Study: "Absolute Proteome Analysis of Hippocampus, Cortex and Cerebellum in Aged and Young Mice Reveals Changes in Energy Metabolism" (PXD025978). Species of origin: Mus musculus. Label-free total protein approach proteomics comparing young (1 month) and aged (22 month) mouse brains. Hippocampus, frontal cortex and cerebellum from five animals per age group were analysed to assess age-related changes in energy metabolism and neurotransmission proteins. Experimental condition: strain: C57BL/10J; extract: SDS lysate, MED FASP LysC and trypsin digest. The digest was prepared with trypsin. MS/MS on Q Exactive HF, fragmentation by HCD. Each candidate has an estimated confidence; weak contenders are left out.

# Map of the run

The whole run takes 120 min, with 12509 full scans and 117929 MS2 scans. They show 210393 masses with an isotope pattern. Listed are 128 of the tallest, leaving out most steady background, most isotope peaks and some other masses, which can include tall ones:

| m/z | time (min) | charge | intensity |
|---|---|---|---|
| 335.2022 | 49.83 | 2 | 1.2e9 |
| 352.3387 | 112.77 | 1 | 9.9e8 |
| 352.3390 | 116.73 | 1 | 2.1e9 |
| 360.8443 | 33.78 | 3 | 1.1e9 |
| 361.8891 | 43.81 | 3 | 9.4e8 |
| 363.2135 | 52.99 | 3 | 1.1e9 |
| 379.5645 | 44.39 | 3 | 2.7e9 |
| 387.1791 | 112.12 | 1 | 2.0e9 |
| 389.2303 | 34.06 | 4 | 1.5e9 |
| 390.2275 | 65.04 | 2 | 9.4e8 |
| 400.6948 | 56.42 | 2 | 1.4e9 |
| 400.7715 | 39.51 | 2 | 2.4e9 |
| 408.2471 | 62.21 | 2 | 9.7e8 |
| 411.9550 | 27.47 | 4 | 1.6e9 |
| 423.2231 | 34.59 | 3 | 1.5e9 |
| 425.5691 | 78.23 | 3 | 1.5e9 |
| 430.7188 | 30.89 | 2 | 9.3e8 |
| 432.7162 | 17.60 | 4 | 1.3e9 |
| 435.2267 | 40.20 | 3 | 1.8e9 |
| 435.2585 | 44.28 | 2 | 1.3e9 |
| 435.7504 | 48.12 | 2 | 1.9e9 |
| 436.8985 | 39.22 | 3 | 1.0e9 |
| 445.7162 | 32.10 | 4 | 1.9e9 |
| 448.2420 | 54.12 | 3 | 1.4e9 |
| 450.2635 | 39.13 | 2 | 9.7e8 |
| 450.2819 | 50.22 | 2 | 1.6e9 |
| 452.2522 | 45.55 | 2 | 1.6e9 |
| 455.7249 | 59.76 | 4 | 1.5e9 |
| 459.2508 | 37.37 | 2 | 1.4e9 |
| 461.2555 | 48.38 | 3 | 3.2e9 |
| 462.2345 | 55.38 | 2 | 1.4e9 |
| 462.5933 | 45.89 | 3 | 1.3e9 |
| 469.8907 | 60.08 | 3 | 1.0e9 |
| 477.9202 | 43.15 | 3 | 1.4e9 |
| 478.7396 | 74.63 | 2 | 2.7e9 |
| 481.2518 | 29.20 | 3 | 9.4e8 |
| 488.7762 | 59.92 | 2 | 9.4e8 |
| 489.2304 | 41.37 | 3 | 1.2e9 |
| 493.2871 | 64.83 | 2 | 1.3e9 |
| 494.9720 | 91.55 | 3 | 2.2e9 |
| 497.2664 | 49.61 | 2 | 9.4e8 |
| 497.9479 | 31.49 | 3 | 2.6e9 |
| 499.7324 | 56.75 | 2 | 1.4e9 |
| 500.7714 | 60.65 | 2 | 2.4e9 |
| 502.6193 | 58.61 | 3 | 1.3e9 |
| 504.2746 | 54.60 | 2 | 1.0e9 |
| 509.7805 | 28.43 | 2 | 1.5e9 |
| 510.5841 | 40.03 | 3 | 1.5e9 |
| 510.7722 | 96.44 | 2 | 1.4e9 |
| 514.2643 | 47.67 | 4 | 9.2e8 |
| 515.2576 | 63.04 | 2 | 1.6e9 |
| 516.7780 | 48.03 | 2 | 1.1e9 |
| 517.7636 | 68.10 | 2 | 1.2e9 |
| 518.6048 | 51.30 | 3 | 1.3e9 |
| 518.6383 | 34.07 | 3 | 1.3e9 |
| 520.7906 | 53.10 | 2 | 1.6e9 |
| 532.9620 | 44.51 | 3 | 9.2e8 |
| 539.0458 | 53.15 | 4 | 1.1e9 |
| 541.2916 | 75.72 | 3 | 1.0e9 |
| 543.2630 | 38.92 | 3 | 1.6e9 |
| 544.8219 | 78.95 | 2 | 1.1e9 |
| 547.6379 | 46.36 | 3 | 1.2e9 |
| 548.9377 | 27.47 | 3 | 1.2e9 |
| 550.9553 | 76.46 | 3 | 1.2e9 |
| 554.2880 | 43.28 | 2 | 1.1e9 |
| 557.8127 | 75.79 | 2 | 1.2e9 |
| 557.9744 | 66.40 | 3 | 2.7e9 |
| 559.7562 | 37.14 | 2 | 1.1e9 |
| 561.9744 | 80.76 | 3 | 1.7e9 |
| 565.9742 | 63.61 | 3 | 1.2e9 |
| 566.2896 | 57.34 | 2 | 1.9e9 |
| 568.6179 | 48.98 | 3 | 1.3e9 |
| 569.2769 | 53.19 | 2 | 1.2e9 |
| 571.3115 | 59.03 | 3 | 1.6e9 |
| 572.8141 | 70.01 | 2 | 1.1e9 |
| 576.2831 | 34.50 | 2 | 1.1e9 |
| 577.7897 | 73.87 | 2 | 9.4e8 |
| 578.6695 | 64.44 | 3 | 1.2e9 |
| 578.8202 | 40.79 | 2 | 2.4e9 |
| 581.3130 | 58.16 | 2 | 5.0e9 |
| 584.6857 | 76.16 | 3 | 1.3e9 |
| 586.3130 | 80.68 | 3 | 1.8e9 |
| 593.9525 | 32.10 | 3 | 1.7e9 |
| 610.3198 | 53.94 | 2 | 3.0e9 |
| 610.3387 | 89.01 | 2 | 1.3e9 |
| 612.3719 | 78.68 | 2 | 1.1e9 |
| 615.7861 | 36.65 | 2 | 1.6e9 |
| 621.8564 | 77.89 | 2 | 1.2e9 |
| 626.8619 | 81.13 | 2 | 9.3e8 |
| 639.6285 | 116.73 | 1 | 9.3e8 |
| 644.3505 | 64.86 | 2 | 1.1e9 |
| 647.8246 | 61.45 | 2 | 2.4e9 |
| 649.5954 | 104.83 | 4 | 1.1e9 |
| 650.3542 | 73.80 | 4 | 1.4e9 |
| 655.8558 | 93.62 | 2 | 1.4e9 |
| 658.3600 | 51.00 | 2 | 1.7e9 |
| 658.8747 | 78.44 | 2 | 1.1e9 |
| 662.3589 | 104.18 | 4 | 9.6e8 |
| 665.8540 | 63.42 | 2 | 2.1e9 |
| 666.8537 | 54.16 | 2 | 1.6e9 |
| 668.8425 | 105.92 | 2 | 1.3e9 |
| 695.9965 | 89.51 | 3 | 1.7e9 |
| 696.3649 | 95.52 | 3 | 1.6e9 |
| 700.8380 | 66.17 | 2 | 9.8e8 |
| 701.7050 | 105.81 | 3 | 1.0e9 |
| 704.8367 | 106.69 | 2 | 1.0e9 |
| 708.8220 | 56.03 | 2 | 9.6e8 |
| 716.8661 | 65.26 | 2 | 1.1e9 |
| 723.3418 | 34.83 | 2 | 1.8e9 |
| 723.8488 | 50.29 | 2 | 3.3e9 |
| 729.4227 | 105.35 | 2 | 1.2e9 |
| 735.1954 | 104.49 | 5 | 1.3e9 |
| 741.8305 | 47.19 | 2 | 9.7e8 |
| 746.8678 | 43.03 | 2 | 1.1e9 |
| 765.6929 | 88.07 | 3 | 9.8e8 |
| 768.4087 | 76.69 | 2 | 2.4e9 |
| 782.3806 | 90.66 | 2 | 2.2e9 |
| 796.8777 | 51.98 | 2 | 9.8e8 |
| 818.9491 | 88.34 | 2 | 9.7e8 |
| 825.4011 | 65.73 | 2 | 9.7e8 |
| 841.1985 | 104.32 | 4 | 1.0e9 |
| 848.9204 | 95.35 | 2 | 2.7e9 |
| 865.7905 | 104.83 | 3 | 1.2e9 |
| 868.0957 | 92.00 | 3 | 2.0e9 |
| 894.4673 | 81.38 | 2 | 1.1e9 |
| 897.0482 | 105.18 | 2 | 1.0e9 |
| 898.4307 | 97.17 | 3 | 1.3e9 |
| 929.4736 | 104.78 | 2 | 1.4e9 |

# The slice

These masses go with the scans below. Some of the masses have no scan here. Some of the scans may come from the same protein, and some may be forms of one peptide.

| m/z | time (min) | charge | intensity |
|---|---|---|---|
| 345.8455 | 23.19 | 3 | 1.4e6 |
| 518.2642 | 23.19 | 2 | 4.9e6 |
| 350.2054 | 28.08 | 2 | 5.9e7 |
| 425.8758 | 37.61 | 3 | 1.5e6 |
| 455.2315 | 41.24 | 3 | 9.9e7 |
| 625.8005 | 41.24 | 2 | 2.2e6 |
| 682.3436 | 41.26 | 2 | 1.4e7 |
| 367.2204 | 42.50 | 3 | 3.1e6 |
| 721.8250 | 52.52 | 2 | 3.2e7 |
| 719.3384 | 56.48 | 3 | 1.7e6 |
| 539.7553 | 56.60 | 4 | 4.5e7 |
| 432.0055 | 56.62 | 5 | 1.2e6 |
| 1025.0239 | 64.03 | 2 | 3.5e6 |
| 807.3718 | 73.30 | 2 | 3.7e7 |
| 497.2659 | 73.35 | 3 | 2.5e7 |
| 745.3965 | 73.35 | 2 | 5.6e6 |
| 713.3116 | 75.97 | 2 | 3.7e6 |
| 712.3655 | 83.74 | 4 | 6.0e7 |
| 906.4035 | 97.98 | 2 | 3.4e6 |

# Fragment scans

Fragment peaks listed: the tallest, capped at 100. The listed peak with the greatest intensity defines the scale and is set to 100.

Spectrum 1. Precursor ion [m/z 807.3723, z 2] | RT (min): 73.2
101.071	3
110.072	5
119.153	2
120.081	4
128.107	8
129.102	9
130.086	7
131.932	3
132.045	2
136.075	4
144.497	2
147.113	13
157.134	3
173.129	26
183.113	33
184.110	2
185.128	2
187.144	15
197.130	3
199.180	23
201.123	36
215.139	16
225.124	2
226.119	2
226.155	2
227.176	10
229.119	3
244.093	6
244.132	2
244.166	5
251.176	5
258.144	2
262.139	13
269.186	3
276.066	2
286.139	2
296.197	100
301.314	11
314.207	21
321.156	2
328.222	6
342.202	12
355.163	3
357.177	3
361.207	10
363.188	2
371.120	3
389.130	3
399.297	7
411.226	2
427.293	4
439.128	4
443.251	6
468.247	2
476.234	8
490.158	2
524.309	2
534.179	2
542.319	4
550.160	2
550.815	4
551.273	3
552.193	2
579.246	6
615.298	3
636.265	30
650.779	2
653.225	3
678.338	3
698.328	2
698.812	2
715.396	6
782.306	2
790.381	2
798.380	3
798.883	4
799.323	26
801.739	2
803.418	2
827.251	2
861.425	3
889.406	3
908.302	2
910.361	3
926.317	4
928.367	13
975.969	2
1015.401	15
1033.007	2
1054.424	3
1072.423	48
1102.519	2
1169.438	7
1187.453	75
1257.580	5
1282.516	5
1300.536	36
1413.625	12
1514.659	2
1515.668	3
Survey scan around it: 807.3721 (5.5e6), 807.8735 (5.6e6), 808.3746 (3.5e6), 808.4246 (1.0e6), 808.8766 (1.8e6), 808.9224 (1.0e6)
ID: VTLLDGSEYGCDVDK
Confidence: 0.99
Other candidates: nothing close
From: Band 4.1-like protein 3 (Epb41l3, Q9WV92)
Explained peaks: 147.113 y1, 262.139 y2, 361.207 y3, 476.234 y4, 579.246 y5, 636.265 y6, 799.323 y7, 928.367 y8, 1015.401 y9, 1072.423 y10, 1187.453 y11, 1300.536 y12, 1413.625 y13, 1514.659 y14, 201.123 b2, 314.207 b3, 427.293 b4, 542.319 b5, 129.102 y1-H2O, 130.086 y1-NH3, 244.132 y2-H2O, 782.306 y7-NH3, 910.361 y8-H2O, 1054.424 y10-H2O, 1169.438 y11-H2O, 1282.516 y12-H2O, 183.113 b2-H2O, 296.197 b3-H2O, 524.309 b5-H2O, 173.129 a2, 399.297 a4, 187.144 TL-CO internal, 197.130 TL-H2O internal, 199.180 LL-CO internal, 215.139 TL internal, 227.176 LL internal, 229.119 LD internal, 276.066 GCD internal, 286.139 LDG internal, 328.222 TLL internal, 342.202 LLD internal, 389.130 DGSE internal, 439.128 YGCD internal, 443.251 TLLD internal, 136.075 imm. Y, 1515.668 y14 isotope

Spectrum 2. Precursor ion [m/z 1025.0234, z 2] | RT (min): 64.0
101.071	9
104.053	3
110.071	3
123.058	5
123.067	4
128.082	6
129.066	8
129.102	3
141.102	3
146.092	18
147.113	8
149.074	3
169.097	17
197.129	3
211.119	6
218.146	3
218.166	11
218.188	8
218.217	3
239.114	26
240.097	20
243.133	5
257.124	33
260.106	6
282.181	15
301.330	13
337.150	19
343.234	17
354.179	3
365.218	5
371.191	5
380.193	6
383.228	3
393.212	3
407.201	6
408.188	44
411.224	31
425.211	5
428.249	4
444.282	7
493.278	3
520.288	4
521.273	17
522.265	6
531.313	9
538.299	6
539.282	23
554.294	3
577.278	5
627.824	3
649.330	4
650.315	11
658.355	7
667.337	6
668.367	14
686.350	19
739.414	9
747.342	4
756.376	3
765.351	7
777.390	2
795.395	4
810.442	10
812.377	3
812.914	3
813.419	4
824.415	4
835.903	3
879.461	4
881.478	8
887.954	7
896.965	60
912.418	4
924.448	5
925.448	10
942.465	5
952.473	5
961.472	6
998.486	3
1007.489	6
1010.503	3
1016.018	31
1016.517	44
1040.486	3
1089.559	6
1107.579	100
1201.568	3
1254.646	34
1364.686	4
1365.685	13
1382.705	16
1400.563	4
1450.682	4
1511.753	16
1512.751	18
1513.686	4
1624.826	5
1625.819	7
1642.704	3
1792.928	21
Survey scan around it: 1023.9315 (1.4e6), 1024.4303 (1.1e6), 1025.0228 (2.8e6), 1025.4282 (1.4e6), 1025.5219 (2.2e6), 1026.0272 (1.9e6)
ID: QQPALEQFPEAAAHSTPVK
Confidence: 0.99
Other candidates: nothing close
From: Band 4.1-like protein 3 (Epb41l3, Q9WV92)
Explained peaks: 147.113 y1, 343.234 y3, 444.282 y4, 531.313 y5, 668.367 y6, 739.414 y7, 810.442 y8, 881.478 y9, 1107.579 y11, 554.294 y11++, 1254.646 y12, 627.824 y12++, 1382.705 y13, 1511.753 y14, 756.376 y14++, 1624.826 y15, 812.914 y15++, 1792.928 y17, 896.965 y17++, 257.124 b2, 354.179 b3, 425.211 b4, 538.299 b5, 667.337 b6, 795.395 b7, 942.465 b8, 129.102 y1-H2O, 1089.559 y11-H2O, 1364.686 y13-H2O, 1365.685 y13-NH3, 887.954 y17-H2O++, 952.473 y18-NH3++, 239.114 b2-H2O, 240.097 b2-NH3, 337.150 b3-NH3, 407.201 b4-H2O, 408.188 b4-NH3, 520.288 b5-H2O, 521.273 b5-NH3, 649.330 b6-H2O, 650.315 b6-NH3, 777.390 b7-H2O, 924.448 b8-H2O, 925.448 b8-NH3, 101.071 a1, 1016.018 parent-H2O++, 1016.517 parent-NH3++, 141.102 PA-CO internal, 169.097 PA internal, 197.129 PV internal, 243.133 LE internal, 282.181 PAL internal, 371.191 LEQ internal, 411.224 PALE internal, 539.282 PALEQ internal, 686.350 PALEQF internal, 110.071 imm. H, 813.419 y15++ isotope, 1512.751 y14 isotope, 1625.819 y15 isotope

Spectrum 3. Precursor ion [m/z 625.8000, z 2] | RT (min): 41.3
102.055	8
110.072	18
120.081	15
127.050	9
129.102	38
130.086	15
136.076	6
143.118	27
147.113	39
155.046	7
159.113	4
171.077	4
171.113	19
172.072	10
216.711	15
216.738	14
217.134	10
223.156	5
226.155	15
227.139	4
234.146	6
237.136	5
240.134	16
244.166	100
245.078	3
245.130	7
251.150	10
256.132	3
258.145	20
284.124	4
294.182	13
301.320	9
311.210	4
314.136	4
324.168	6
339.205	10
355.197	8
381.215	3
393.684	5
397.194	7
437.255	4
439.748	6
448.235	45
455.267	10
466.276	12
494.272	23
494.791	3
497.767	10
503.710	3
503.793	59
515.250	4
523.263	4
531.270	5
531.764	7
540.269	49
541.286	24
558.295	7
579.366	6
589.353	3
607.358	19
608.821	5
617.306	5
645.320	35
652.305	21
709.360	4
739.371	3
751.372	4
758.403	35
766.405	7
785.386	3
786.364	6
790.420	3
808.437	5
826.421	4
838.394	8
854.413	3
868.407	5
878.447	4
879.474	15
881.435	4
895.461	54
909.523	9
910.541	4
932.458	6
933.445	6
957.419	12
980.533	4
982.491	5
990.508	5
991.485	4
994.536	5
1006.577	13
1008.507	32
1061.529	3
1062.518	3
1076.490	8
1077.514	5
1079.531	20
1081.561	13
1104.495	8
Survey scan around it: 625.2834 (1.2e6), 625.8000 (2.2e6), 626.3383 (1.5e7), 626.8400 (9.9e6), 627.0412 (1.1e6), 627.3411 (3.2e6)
ID: GNPTDRNVCFK
Confidence: 0.99
Other candidates: nothing close
From: Vesicle-associated membrane protein-associated protein B (Vapb, Q9QY76)
Explained peaks: 147.113 y1, 294.182 y2, 397.194 y3, 766.405 y6, 881.435 y7, 1079.531 y9, 540.269 y9++, 172.072 b2, 854.413 b8, 957.419 b9, 1104.495 b10, 129.102 y1-H2O, 130.086 y1-NH3, 1061.529 y9-H2O, 531.270 y9-H2O++, 155.046 b2-NH3, 826.421 a8, 1076.490 a10, 120.081 imm. F

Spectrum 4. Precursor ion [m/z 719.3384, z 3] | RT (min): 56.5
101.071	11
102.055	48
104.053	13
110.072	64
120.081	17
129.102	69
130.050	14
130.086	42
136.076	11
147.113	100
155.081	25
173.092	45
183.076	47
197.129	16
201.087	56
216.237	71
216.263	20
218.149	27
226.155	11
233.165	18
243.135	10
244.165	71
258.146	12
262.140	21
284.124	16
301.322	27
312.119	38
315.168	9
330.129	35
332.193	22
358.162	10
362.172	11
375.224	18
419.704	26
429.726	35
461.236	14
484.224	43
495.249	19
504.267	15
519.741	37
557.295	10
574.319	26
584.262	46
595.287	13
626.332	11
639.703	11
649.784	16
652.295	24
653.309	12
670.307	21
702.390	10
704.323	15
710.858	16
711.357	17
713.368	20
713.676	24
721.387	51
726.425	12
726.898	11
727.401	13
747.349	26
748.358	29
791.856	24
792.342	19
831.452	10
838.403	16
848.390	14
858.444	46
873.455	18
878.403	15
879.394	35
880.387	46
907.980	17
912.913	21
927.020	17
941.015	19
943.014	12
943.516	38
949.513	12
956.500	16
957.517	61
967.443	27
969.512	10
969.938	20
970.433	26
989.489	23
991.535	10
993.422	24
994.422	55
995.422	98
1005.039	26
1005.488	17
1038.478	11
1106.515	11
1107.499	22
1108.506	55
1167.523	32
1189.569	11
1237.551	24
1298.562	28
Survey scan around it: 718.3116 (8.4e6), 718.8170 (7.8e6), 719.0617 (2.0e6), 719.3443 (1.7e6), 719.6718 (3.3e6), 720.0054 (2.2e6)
ID: SHRGMTPAEAEMHFLENAK
Confidence: 0.99
Other candidates: nothing close
From: Band 4.1-like protein 3 (Epb41l3, Q9WV92)
Explained peaks: 147.113 y1, 218.149 y2, 332.193 y3, 461.236 y4, 574.319 y5, 721.387 y6, 858.444 y7, 429.726 y7++, 989.489 y8, 495.249 y8++, 1189.569 y10, 595.287 y10++, 670.307 b6, 838.403 b8, 419.704 b8++, 967.443 b9, 484.224 b9++, 1038.478 b10, 519.741 b10++, 1167.523 b11, 584.262 b11++, 1298.562 b12, 649.784 b12++, 791.856 b14++, 848.390 b15++, 912.913 b16++, 969.938 b17++, 129.102 y1-H2O, 130.086 y1-NH3, 315.168 y3-NH3, 557.295 y5-NH3, 879.394 y16-H2O++, 652.295 b6-H2O, 102.055 imm. E, 104.053 imm. M, 110.072 imm. H, 120.081 imm. F, 970.433 b17++ isotope
Probably mixed in: EAELDMNEELDK/2 at m/z 718.32, with 201.087 b2, 262.140 y2, 330.129 b3, 375.224 y3, 504.267 y4, 747.349 y6, 993.422 y8

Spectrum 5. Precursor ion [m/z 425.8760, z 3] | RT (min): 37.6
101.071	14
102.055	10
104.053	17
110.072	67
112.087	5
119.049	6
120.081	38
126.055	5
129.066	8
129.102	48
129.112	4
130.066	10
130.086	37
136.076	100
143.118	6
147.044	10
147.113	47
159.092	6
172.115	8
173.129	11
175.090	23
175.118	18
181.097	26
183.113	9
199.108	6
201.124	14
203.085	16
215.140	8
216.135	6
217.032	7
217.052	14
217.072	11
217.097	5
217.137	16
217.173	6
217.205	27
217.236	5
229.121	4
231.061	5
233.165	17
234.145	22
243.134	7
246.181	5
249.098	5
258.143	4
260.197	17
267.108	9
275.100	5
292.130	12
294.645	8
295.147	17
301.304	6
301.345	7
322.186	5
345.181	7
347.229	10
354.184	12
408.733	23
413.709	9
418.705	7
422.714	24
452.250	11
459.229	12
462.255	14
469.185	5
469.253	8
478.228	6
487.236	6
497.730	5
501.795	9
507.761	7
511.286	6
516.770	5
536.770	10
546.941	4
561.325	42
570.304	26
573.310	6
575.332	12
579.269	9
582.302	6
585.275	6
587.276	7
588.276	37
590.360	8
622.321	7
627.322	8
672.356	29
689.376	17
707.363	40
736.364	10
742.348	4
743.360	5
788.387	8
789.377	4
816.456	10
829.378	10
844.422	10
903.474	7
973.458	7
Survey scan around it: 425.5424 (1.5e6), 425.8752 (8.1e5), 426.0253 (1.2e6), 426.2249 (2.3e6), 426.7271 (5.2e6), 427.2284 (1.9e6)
ID: VCVEHHTFFR at M+1
Confidence: 0.99
Other candidates: nothing close
From: Band 4.1-like protein 3 (Epb41l3, Q9WV92) (or a close relative)
Explained peaks: 175.118 y1, 322.186 y2, 469.253 y3, 570.304 y4, 707.363 y5, 354.184 y5++, 844.422 y6, 422.714 y6++, 973.458 y7, 487.236 y7++, 536.770 y8++, 588.276 y9++, 203.085 b2, 345.181 y5-H2O++, 413.709 y6-H2O++, 478.228 y7-H2O++, 579.269 y9-H2O++, 175.090 a2, 469.185 CVEH internal, 102.055 imm. E, 110.072 imm. H, 112.087 imm. R-NH3, 120.081 imm. F, 129.112 imm. R

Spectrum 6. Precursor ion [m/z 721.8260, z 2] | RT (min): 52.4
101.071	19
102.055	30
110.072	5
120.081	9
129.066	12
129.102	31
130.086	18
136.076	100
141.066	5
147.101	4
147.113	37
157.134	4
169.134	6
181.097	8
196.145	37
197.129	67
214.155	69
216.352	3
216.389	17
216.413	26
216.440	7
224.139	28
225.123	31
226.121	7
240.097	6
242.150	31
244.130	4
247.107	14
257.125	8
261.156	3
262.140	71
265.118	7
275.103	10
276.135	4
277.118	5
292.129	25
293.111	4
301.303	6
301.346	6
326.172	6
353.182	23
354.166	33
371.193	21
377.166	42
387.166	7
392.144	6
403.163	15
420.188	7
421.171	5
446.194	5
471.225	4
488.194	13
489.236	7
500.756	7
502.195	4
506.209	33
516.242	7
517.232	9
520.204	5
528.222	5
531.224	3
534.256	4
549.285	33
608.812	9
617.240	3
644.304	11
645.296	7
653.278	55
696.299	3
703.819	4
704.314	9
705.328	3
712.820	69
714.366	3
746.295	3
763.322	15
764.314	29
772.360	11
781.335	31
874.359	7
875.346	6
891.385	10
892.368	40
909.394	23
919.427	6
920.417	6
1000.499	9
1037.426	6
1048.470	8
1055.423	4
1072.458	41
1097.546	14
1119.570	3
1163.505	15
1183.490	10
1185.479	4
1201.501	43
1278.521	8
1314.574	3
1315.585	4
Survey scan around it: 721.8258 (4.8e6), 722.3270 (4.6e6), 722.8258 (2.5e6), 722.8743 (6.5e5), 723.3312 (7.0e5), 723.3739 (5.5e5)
ID: QLEYQQFEDDK
Confidence: 0.99
Other candidates: nothing close
From: Band 4.1-like protein 3 (Epb41l3, Q9WV92)
Explained peaks: 147.113 y1, 262.140 y2, 377.166 y3, 506.209 y4, 653.278 y5, 781.335 y6, 909.394 y7, 1072.458 y8, 1201.501 y9, 1314.574 y10, 242.150 b2, 371.193 b3, 534.256 b4, 129.102 y1-H2O, 130.086 y1-NH3, 244.130 y2-H2O, 488.194 y4-H2O, 763.322 y6-H2O, 764.314 y6-NH3, 891.385 y7-H2O, 892.368 y7-NH3, 446.194 y7-H2O++, 1055.423 y8-NH3, 528.222 y8-NH3++, 1183.490 y9-H2O, 224.139 b2-H2O, 225.123 b2-NH3, 353.182 b3-H2O, 354.166 b3-NH3, 516.242 b4-H2O, 517.232 b4-NH3, 644.304 b5-H2O, 772.360 b6-H2O, 919.427 b7-H2O, 920.417 b7-NH3, 1048.470 b8-H2O, 1163.505 b9-H2O, 1278.521 b10-H2O, 101.071 a1, 214.155 a2, 712.820 parent-H2O++, 257.125 QQ internal, 265.118 EY-CO internal, 275.103 EY-H2O internal, 276.135 QF internal, 277.118 FE internal, 292.129 YQ internal, 293.111 EY internal, 392.144 FED internal, 403.163 EYQ-H2O internal, 420.188 YQQ internal, 421.171 EYQ internal, 520.204 QFED internal, 102.055 imm. E, 120.081 imm. F, 136.076 imm. Y, 1315.585 y10 isotope

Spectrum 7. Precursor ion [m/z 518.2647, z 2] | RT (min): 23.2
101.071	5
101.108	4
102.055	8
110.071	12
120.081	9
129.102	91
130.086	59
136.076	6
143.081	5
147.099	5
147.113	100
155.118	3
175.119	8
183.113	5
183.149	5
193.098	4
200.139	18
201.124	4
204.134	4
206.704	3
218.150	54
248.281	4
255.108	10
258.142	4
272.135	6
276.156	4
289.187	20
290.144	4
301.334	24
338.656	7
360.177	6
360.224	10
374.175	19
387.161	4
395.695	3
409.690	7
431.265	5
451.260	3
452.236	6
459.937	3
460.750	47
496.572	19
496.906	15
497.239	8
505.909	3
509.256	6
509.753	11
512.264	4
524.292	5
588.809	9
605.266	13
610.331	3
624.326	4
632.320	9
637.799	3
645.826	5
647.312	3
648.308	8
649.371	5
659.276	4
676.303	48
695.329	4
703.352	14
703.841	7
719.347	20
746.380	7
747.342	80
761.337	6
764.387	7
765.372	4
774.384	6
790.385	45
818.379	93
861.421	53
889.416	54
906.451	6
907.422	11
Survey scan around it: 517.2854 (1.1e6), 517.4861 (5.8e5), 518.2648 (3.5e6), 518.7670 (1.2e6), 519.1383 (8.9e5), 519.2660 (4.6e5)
ID: DRDFAAAAAK
Confidence: 0.99
Other candidates: nothing close
From: Band 4.1-like protein 3 (Epb41l3, Q9WV92)
Explained peaks: 147.113 y1, 218.150 y2, 289.187 y3, 360.224 y4, 431.265 y5, 649.371 y7, 764.387 y8, 460.750 y9++, 272.135 b2, 387.161 b3, 605.266 b5, 676.303 b6, 338.656 b6++, 747.342 b7, 374.175 b7++, 818.379 b8, 409.690 b8++, 889.416 b9, 129.102 y1-H2O, 130.086 y1-NH3, 200.139 y2-H2O, 201.124 y2-NH3, 746.380 y8-H2O, 452.236 y9-NH3++, 255.108 b2-NH3, 659.276 b6-NH3, 648.308 a6, 719.347 a7, 790.385 a8, 861.421 a9, 509.256 parent-H2O++, 509.753 parent-NH3++, 143.081 AA internal, 101.108 imm. K, 120.081 imm. F

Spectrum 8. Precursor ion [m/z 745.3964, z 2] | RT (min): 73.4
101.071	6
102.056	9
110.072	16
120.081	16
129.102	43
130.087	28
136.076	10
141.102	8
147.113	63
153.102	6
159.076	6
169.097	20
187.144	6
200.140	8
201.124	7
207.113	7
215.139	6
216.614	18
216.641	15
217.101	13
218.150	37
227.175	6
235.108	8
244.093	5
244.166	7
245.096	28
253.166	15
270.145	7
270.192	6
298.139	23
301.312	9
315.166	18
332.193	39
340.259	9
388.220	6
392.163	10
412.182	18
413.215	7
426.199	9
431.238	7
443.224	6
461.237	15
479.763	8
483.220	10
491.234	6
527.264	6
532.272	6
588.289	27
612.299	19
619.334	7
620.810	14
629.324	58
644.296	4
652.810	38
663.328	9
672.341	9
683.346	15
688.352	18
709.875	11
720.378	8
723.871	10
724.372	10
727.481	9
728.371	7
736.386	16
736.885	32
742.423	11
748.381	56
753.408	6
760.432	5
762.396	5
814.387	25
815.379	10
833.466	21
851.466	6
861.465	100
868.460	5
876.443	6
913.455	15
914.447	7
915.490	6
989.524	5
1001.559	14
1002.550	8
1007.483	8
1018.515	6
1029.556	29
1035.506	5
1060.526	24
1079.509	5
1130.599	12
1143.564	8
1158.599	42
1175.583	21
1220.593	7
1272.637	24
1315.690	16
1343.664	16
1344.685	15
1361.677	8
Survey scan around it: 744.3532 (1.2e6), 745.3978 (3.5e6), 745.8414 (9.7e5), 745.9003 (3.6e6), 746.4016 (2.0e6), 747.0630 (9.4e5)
ID: LRCVFELPAENAK
Confidence: 0.99
Other candidates: nothing close
From: Vesicle-associated membrane protein-associated protein B (Vapb, Q9QY76)
Explained peaks: 147.113 y1, 218.150 y2, 332.193 y3, 461.237 y4, 532.272 y5, 629.324 y6, 315.166 y6++, 1018.515 y9, 1220.593 y11, 270.192 b2, 619.334 b5, 748.381 b6, 861.465 b7, 431.238 b7++, 479.763 b8++, 1029.556 b9, 1158.599 b10, 1272.637 b11, 1343.664 b12, 672.341 b12++, 129.102 y1-H2O, 130.087 y1-NH3, 200.140 y2-H2O, 201.124 y2-NH3, 443.224 y4-H2O, 612.299 y6-NH3, 253.166 b2-NH3, 663.328 b12-H2O++, 833.466 a7, 1001.559 a9, 1130.599 a10, 1315.690 a12, 736.386 parent-H2O++, 736.885 parent-NH3++, 141.102 PA-CO internal, 169.097 PA internal, 244.093 EN internal, 298.139 PAE internal, 412.182 PAEN internal, 483.220 PAENA internal, 102.056 imm. E, 120.081 imm. F

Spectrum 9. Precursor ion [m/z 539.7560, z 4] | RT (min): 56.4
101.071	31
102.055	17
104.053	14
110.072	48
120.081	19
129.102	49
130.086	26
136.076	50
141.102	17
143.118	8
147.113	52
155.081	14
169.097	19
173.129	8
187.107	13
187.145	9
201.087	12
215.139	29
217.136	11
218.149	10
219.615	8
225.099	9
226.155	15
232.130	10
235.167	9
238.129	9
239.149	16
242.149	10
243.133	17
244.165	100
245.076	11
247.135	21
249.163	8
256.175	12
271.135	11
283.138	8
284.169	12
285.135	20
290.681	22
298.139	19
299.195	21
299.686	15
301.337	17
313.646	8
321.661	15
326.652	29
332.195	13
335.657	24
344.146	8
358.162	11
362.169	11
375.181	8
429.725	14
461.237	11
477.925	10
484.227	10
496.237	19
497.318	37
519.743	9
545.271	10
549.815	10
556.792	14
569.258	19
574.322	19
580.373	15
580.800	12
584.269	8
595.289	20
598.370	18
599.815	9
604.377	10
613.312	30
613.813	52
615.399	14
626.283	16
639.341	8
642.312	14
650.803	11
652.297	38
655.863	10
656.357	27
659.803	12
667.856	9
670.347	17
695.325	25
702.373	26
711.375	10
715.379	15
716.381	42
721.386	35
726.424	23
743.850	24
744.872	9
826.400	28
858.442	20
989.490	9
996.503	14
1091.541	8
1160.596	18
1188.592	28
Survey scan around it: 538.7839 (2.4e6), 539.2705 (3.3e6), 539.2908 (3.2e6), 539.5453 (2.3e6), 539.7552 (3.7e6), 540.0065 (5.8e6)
Same neutral mass as scan 4, at another charge and at about the same time. The peaks in common include scan 4's y3, y4, y5, y6, y7, y7++, y8 and y10++.
ID: SHRGMTPAEAEMHFLENAK
Confidence: 0.99
Other candidates: nothing close
From: Band 4.1-like protein 3 (Epb41l3, Q9WV92)
Explained peaks: 147.113 y1, 218.149 y2, 332.195 y3, 461.237 y4, 574.322 y5, 721.386 y6, 858.442 y7, 429.725 y7++, 989.490 y8, 595.289 y10++, 659.803 y11++, 695.325 y12++, 743.850 y13++, 496.237 y13+++, 225.099 b2, 219.615 b4++, 569.258 b5, 285.135 b5++, 335.657 b6++, 484.227 b9++, 519.743 b10++, 584.269 b11++, 129.102 y1-H2O, 130.086 y1-NH3, 650.803 y11-H2O++, 652.297 b6-H2O, 326.652 b6-H2O++, 375.181 b7-H2O++, 298.139 PAE internal, 102.055 imm. E, 104.053 imm. M, 110.072 imm. H, 120.081 imm. F

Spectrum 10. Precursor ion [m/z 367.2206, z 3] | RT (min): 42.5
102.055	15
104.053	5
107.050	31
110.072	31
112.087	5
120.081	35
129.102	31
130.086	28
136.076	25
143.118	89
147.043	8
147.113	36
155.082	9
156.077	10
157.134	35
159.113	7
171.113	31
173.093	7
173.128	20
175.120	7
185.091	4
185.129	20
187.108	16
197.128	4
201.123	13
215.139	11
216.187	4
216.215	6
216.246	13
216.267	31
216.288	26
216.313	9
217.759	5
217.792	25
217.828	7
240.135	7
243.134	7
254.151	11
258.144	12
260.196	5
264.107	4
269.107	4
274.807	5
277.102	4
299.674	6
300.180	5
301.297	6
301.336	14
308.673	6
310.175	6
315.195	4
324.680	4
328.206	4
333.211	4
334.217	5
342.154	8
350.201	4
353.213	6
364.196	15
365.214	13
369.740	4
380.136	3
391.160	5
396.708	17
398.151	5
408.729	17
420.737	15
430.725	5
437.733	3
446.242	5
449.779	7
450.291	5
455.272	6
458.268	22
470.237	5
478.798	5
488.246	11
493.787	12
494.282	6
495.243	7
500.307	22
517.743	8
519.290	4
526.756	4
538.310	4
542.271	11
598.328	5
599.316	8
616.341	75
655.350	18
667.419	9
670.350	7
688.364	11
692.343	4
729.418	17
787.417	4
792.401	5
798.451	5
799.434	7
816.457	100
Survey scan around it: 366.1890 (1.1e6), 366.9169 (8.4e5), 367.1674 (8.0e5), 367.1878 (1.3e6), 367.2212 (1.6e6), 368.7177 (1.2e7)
ID: IAVSLPRSEK
Confidence: 0.99
Other candidates: nothing close
From: Small G protein signaling modulator 3 (Sgsm3, Q8VCZ6)
Explained peaks: 147.113 y1, 519.290 y4, 616.341 y5, 308.673 y5++, 729.418 y6, 365.214 y6++, 816.457 y7, 408.729 y7++, 458.268 y8++, 493.787 y9++, 185.129 b2, 129.102 y1-H2O, 130.086 y1-NH3, 258.144 y2-H2O, 173.093 y3-H2O++, 598.328 y5-H2O, 599.316 y5-NH3, 299.674 y5-H2O++, 798.451 y7-H2O, 799.434 y7-NH3, 353.213 b4-H2O, 157.134 a2, 470.237 PRSE internal, 102.055 imm. E, 112.087 imm. R-NH3

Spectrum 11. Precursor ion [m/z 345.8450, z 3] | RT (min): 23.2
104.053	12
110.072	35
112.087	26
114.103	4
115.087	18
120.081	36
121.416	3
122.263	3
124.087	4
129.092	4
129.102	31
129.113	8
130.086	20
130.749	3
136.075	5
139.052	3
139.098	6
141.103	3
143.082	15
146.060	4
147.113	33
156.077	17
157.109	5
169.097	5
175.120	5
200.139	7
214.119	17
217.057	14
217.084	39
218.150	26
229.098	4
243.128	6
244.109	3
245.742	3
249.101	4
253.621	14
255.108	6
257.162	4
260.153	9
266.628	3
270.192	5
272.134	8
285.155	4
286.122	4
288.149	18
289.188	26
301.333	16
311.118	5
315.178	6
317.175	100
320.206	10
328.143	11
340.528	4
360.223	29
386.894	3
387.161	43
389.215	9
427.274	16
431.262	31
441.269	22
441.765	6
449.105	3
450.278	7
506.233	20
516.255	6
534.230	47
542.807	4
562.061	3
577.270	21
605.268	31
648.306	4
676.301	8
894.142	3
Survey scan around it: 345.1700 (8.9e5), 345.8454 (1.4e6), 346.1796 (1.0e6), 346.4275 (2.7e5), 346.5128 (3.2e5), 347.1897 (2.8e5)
Same neutral mass as scan 7, in a different charge state and at about the same time. Shared peaks include that scan's b3, b5, b6, y1, y2, y3, y4 and y5.
ID: DRDFAAAAAK
Confidence: 0.99
Other candidates: nothing close
From: Band 4.1-like protein 3 (Epb41l3, Q9WV92)
Explained peaks: 147.113 y1, 218.150 y2, 289.188 y3, 360.223 y4, 431.262 y5, 272.134 b2, 387.161 b3, 534.230 b4, 605.268 b5, 676.301 b6, 129.102 y1-H2O, 130.086 y1-NH3, 200.139 y2-H2O, 255.108 b2-NH3, 506.233 a4, 577.270 a5, 648.306 a6, 214.119 AAA internal, 285.155 AAAA internal, 112.087 imm. R-NH3, 120.081 imm. F, 129.113 imm. R

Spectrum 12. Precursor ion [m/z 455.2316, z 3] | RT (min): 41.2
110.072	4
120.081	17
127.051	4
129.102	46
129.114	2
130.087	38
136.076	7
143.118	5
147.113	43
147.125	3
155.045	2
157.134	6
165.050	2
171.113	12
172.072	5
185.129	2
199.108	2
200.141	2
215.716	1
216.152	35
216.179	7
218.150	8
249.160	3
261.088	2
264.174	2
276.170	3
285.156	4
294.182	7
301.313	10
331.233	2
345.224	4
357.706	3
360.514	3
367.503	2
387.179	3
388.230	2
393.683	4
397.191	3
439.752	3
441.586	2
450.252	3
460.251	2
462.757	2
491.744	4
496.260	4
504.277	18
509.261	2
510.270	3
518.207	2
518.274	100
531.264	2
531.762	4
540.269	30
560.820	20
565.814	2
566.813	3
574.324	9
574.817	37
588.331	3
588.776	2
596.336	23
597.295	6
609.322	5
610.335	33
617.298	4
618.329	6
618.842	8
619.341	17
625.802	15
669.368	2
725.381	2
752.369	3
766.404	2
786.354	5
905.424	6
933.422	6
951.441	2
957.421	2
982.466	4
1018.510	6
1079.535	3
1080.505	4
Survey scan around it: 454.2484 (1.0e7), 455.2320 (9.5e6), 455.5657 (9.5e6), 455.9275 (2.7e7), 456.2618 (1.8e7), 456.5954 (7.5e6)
Relative to scan 3, this peptide measures about 113.09 Da heavier. The two peak together, so the shorter may have broken off the longer in the ion source. The peaks in common include scan 3's y1, y2, y3, y6, y9 and y9++. Moved by the same mass: scan 3's b2 to 285.156 (b3 here).
ID: LGNPTDRNVCFK
Confidence: 0.99
Other candidates: nothing close
From: Vesicle-associated membrane protein-associated protein B (Vapb, Q9QY76)
Explained peaks: 147.113 y1, 294.182 y2, 397.191 y3, 496.260 y4, 766.404 y6, 491.744 y8++, 1079.535 y9, 540.269 y9++, 360.514 y9+++, 597.295 y10++, 625.802 y11++, 171.113 b2, 285.156 b3, 129.102 y1-H2O, 130.087 y1-NH3, 276.170 y2-H2O, 531.264 y9-H2O++, 531.762 y9-NH3++, 588.776 y10-NH3++, 143.118 a2, 120.081 imm. F, 129.114 imm. R

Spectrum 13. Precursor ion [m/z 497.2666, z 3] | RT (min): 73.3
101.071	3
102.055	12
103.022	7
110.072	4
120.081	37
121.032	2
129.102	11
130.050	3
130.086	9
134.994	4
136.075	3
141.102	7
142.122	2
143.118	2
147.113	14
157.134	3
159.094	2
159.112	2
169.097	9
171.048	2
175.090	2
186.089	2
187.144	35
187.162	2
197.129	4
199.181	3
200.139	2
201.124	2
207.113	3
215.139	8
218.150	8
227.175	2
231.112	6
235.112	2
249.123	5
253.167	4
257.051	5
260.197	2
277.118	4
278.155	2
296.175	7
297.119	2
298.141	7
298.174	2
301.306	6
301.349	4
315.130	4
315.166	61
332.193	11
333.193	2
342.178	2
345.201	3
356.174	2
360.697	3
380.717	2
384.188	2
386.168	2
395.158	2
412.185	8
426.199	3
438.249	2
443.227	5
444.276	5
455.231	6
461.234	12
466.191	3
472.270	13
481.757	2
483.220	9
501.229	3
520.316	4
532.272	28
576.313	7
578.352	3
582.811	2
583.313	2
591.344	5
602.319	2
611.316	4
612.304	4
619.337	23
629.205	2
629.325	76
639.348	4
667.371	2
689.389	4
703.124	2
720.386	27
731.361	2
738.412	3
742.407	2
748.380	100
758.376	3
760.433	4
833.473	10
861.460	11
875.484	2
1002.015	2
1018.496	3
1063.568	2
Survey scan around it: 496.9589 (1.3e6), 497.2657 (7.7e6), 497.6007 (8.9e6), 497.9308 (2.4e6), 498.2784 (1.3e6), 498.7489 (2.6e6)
The same neutral mass as scan 8, in a different charge state and at about the same time. Recurring here: scan 8's b7, y1, y2, y3, y4, y5, y6 and y6++.
ID: LRCVFELPAENAK
Confidence: 0.99
Other candidates: nothing close
From: Vesicle-associated membrane protein-associated protein B (Vapb, Q9QY76)
Explained peaks: 147.113 y1, 218.150 y2, 332.193 y3, 461.234 y4, 532.272 y5, 629.325 y6, 315.166 y6++, 742.407 y7, 472.270 b4, 619.337 b5, 748.380 b6, 861.460 b7, 129.102 y1-H2O, 130.086 y1-NH3, 200.139 y2-H2O, 201.124 y2-NH3, 443.227 y4-H2O, 611.316 y6-H2O, 612.304 y6-NH3, 253.167 b2-NH3, 356.174 b3-NH3, 731.361 b6-NH3, 444.276 a4, 591.344 a5, 720.386 a6, 833.473 a7, 141.102 PA-CO internal, 169.097 PA internal, 186.089 NA internal, 249.123 FE-CO internal, 277.118 FE internal, 297.119 AEN-H2O internal, 298.141 PAE internal, 315.130 AEN internal, 386.168 AENA internal, 412.185 PAEN internal, 483.220 PAENA internal, 102.055 imm. E, 120.081 imm. F

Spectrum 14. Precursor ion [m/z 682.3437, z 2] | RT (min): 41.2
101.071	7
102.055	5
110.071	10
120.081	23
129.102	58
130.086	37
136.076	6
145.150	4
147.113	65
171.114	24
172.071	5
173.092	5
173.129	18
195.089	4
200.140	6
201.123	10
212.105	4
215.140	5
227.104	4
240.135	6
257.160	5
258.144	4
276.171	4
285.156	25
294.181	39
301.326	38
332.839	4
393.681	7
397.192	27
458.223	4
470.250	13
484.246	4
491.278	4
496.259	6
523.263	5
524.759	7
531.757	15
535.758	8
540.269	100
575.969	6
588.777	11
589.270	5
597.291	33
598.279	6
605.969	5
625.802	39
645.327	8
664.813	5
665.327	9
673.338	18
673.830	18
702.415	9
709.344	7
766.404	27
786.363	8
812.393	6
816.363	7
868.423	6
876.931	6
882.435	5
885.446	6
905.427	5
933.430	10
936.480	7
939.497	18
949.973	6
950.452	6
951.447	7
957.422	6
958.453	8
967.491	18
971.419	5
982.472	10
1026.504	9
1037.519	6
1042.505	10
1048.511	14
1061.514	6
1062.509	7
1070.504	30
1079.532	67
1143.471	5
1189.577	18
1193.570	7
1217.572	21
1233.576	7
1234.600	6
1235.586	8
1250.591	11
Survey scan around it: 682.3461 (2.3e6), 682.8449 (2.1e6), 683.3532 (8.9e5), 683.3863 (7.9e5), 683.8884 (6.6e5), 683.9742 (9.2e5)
Same neutral mass as scan 12, at another charge and at about the same time. The peaks in common include scan 12's y2, y3, y4, y6, y9, y9++, y10++ and y11++.
ID: LGNPTDRNVCFK
Confidence: 0.99
Other candidates: nothing close
From: Vesicle-associated membrane protein-associated protein B (Vapb, Q9QY76)
Explained peaks: 147.113 y1, 294.181 y2, 397.192 y3, 496.259 y4, 766.404 y6, 982.472 y8, 1079.532 y9, 540.269 y9++, 1193.570 y10, 597.291 y10++, 1250.591 y11, 625.802 y11++, 171.114 b2, 285.156 b3, 598.279 b6, 868.423 b8, 967.491 b9, 484.246 b9++, 1070.504 b10, 535.758 b10++, 1217.572 b11, 129.102 y1-H2O, 130.086 y1-NH3, 276.171 y2-H2O, 1061.514 y9-H2O, 1062.509 y9-NH3, 531.757 y9-NH3++, 588.777 y10-NH3++, 1233.576 y11-NH3, 257.160 a3, 939.497 a9, 1042.505 a10, 1189.577 a11, 673.338 parent-H2O++, 673.830 parent-NH3++, 172.071 GN internal, 212.105 NP internal, 120.081 imm. F

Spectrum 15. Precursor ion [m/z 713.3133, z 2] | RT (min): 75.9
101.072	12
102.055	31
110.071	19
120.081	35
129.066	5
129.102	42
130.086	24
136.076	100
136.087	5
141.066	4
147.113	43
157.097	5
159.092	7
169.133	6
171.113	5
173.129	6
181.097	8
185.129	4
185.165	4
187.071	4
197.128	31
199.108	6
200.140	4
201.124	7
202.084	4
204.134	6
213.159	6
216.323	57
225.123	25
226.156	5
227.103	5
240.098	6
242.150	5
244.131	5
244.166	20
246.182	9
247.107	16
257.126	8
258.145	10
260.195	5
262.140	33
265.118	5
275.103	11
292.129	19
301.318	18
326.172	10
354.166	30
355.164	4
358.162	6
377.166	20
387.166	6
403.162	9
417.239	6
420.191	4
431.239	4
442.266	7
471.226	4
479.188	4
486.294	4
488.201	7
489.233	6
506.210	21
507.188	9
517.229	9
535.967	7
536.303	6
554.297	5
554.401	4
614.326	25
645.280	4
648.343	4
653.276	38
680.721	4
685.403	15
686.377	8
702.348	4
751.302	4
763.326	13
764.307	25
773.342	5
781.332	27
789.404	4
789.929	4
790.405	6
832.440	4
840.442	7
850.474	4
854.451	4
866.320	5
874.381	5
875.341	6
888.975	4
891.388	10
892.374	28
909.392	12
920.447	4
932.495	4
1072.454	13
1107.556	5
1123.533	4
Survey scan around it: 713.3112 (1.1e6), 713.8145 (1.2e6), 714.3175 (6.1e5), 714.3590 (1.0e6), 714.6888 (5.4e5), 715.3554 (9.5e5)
Against scan 6, this peptide measures about 17.03 Da lighter. Shared peaks include scan 6's y1, y2, y3, y4, y5, y6, y7 and y8. Moved by the same mass: scan 6's b2 to 225.123, b3 to 354.166, b4 to 517.229.
ID: (pyro)-QLEYQQFEDDK
Confidence: 0.99
Other candidates: nothing close
From: Band 4.1-like protein 3 (Epb41l3, Q9WV92)
Explained peaks: 147.113 y1, 262.140 y2, 377.166 y3, 506.210 y4, 653.276 y5, 781.332 y6, 909.392 y7, 1072.454 y8, 225.123 b2, 354.166 b3, 517.229 b4, 645.280 b5, 773.342 b6, 129.102 y1-H2O, 130.086 y1-NH3, 244.131 y2-H2O, 488.201 y4-H2O, 763.326 y6-H2O, 764.307 y6-NH3, 891.388 y7-H2O, 892.374 y7-NH3, 197.128 a2, 326.172 a3, 489.233 a4, 257.126 QQ internal, 292.129 YQ internal, 101.072 imm. Q, 102.055 imm. E, 120.081 imm. F, 136.076 imm. Y

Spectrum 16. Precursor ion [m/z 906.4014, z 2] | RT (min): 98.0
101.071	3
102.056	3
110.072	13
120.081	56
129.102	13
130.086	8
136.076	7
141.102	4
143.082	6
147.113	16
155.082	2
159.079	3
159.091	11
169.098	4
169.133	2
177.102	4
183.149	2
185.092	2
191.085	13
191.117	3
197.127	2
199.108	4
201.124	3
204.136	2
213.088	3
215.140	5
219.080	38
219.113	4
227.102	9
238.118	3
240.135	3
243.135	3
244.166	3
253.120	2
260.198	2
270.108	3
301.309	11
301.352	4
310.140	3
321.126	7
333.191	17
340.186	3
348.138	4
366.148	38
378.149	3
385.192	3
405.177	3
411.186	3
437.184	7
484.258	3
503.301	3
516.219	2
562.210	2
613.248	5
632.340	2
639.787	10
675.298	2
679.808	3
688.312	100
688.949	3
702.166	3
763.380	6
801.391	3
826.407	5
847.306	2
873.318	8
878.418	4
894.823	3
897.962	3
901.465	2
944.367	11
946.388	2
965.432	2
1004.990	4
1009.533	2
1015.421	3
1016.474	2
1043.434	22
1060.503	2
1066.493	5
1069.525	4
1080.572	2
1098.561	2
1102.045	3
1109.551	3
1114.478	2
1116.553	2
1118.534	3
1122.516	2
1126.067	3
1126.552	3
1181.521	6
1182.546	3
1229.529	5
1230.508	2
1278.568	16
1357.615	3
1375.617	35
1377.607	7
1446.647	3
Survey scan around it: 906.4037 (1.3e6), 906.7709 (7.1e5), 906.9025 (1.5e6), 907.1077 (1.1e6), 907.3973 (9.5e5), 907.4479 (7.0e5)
ID: SMFAPPDTSDMEAVWK
Confidence: 0.99
Other candidates: nothing close
From: Vesicle-associated membrane protein-associated protein B (Vapb, Q9QY76)
Explained peaks: 147.113 y1, 333.191 y2, 503.301 y4, 632.340 y5, 763.380 y6, 965.432 y8, 1066.493 y9, 1181.521 y10, 1278.568 y11, 639.787 y11++, 1375.617 y12, 688.312 y12++, 1446.647 y13, 219.080 b2, 366.148 b3, 437.184 b4, 129.102 y1-H2O, 130.086 y1-NH3, 1357.615 y12-H2O, 348.138 b3-H2O, 191.085 a2, 141.102 AP-CO internal, 169.098 AP internal, 185.092 PD-CO internal, 191.117 FA-CO internal, 213.088 PD internal, 219.113 FA internal, 310.140 PPD internal, 411.186 PPDT internal, 613.248 PPDTSD internal, 102.056 imm. E, 120.081 imm. F, 159.091 imm. W

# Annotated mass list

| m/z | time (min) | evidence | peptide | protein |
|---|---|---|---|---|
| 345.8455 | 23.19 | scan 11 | DRDFAAAAAK | Epb41l3 |
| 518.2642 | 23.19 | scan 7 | DRDFAAAAAK | Epb41l3 |
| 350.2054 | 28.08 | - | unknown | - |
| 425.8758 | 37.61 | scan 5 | VCVEHHTFFR at M+1 | Epb41l3 (or a close relative) |
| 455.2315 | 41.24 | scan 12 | LGNPTDRNVCFK | Vapb |
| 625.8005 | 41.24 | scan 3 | GNPTDRNVCFK | Vapb |
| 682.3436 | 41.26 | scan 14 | LGNPTDRNVCFK | Vapb |
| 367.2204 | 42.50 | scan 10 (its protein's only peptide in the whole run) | IAVSLPRSEK | Sgsm3 (rests on one peptide) |
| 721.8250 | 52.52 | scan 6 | QLEYQQFEDDK | Epb41l3 |
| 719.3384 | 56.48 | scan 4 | SHRGMTPAEAEMHFLENAK | Epb41l3 |
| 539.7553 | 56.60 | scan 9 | SHRGMTPAEAEMHFLENAK | Epb41l3 |
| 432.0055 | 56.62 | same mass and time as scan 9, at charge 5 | SHRGMTPAEAEMHFLENAK | Epb41l3 |
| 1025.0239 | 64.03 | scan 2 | QQPALEQFPEAAAHSTPVK | Epb41l3 |
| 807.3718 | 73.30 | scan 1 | VTLLDGSEYGCDVDK | Epb41l3 |
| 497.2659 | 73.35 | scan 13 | LRCVFELPAENAK | Vapb |
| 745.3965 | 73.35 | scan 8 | LRCVFELPAENAK | Vapb |
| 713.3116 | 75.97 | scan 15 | (pyro)-QLEYQQFEDDK | Epb41l3 |
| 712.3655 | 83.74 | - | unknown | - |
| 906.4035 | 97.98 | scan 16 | SMFAPPDTSDMEAVWK | Vapb |

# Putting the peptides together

- Scans 1, 2, 4, 5, 6, 7, 9, 11 and 15: 6 peptides of Band 4.1-like protein 3 (Epb41l3, Q9WV92). These scans cover residues 49-67, 74-94, 122-136, 281-299 and 387-396 of its 929 residues. 1 of the peptides could also come from a close relative.
- Scans 3, 8, 12, 13, 14 and 16: 4 peptides of Vesicle-associated membrane protein-associated protein B (Vapb, Q9QY76). These scans cover residues 32-43, 92-107 and 119-131 of its 243 residues.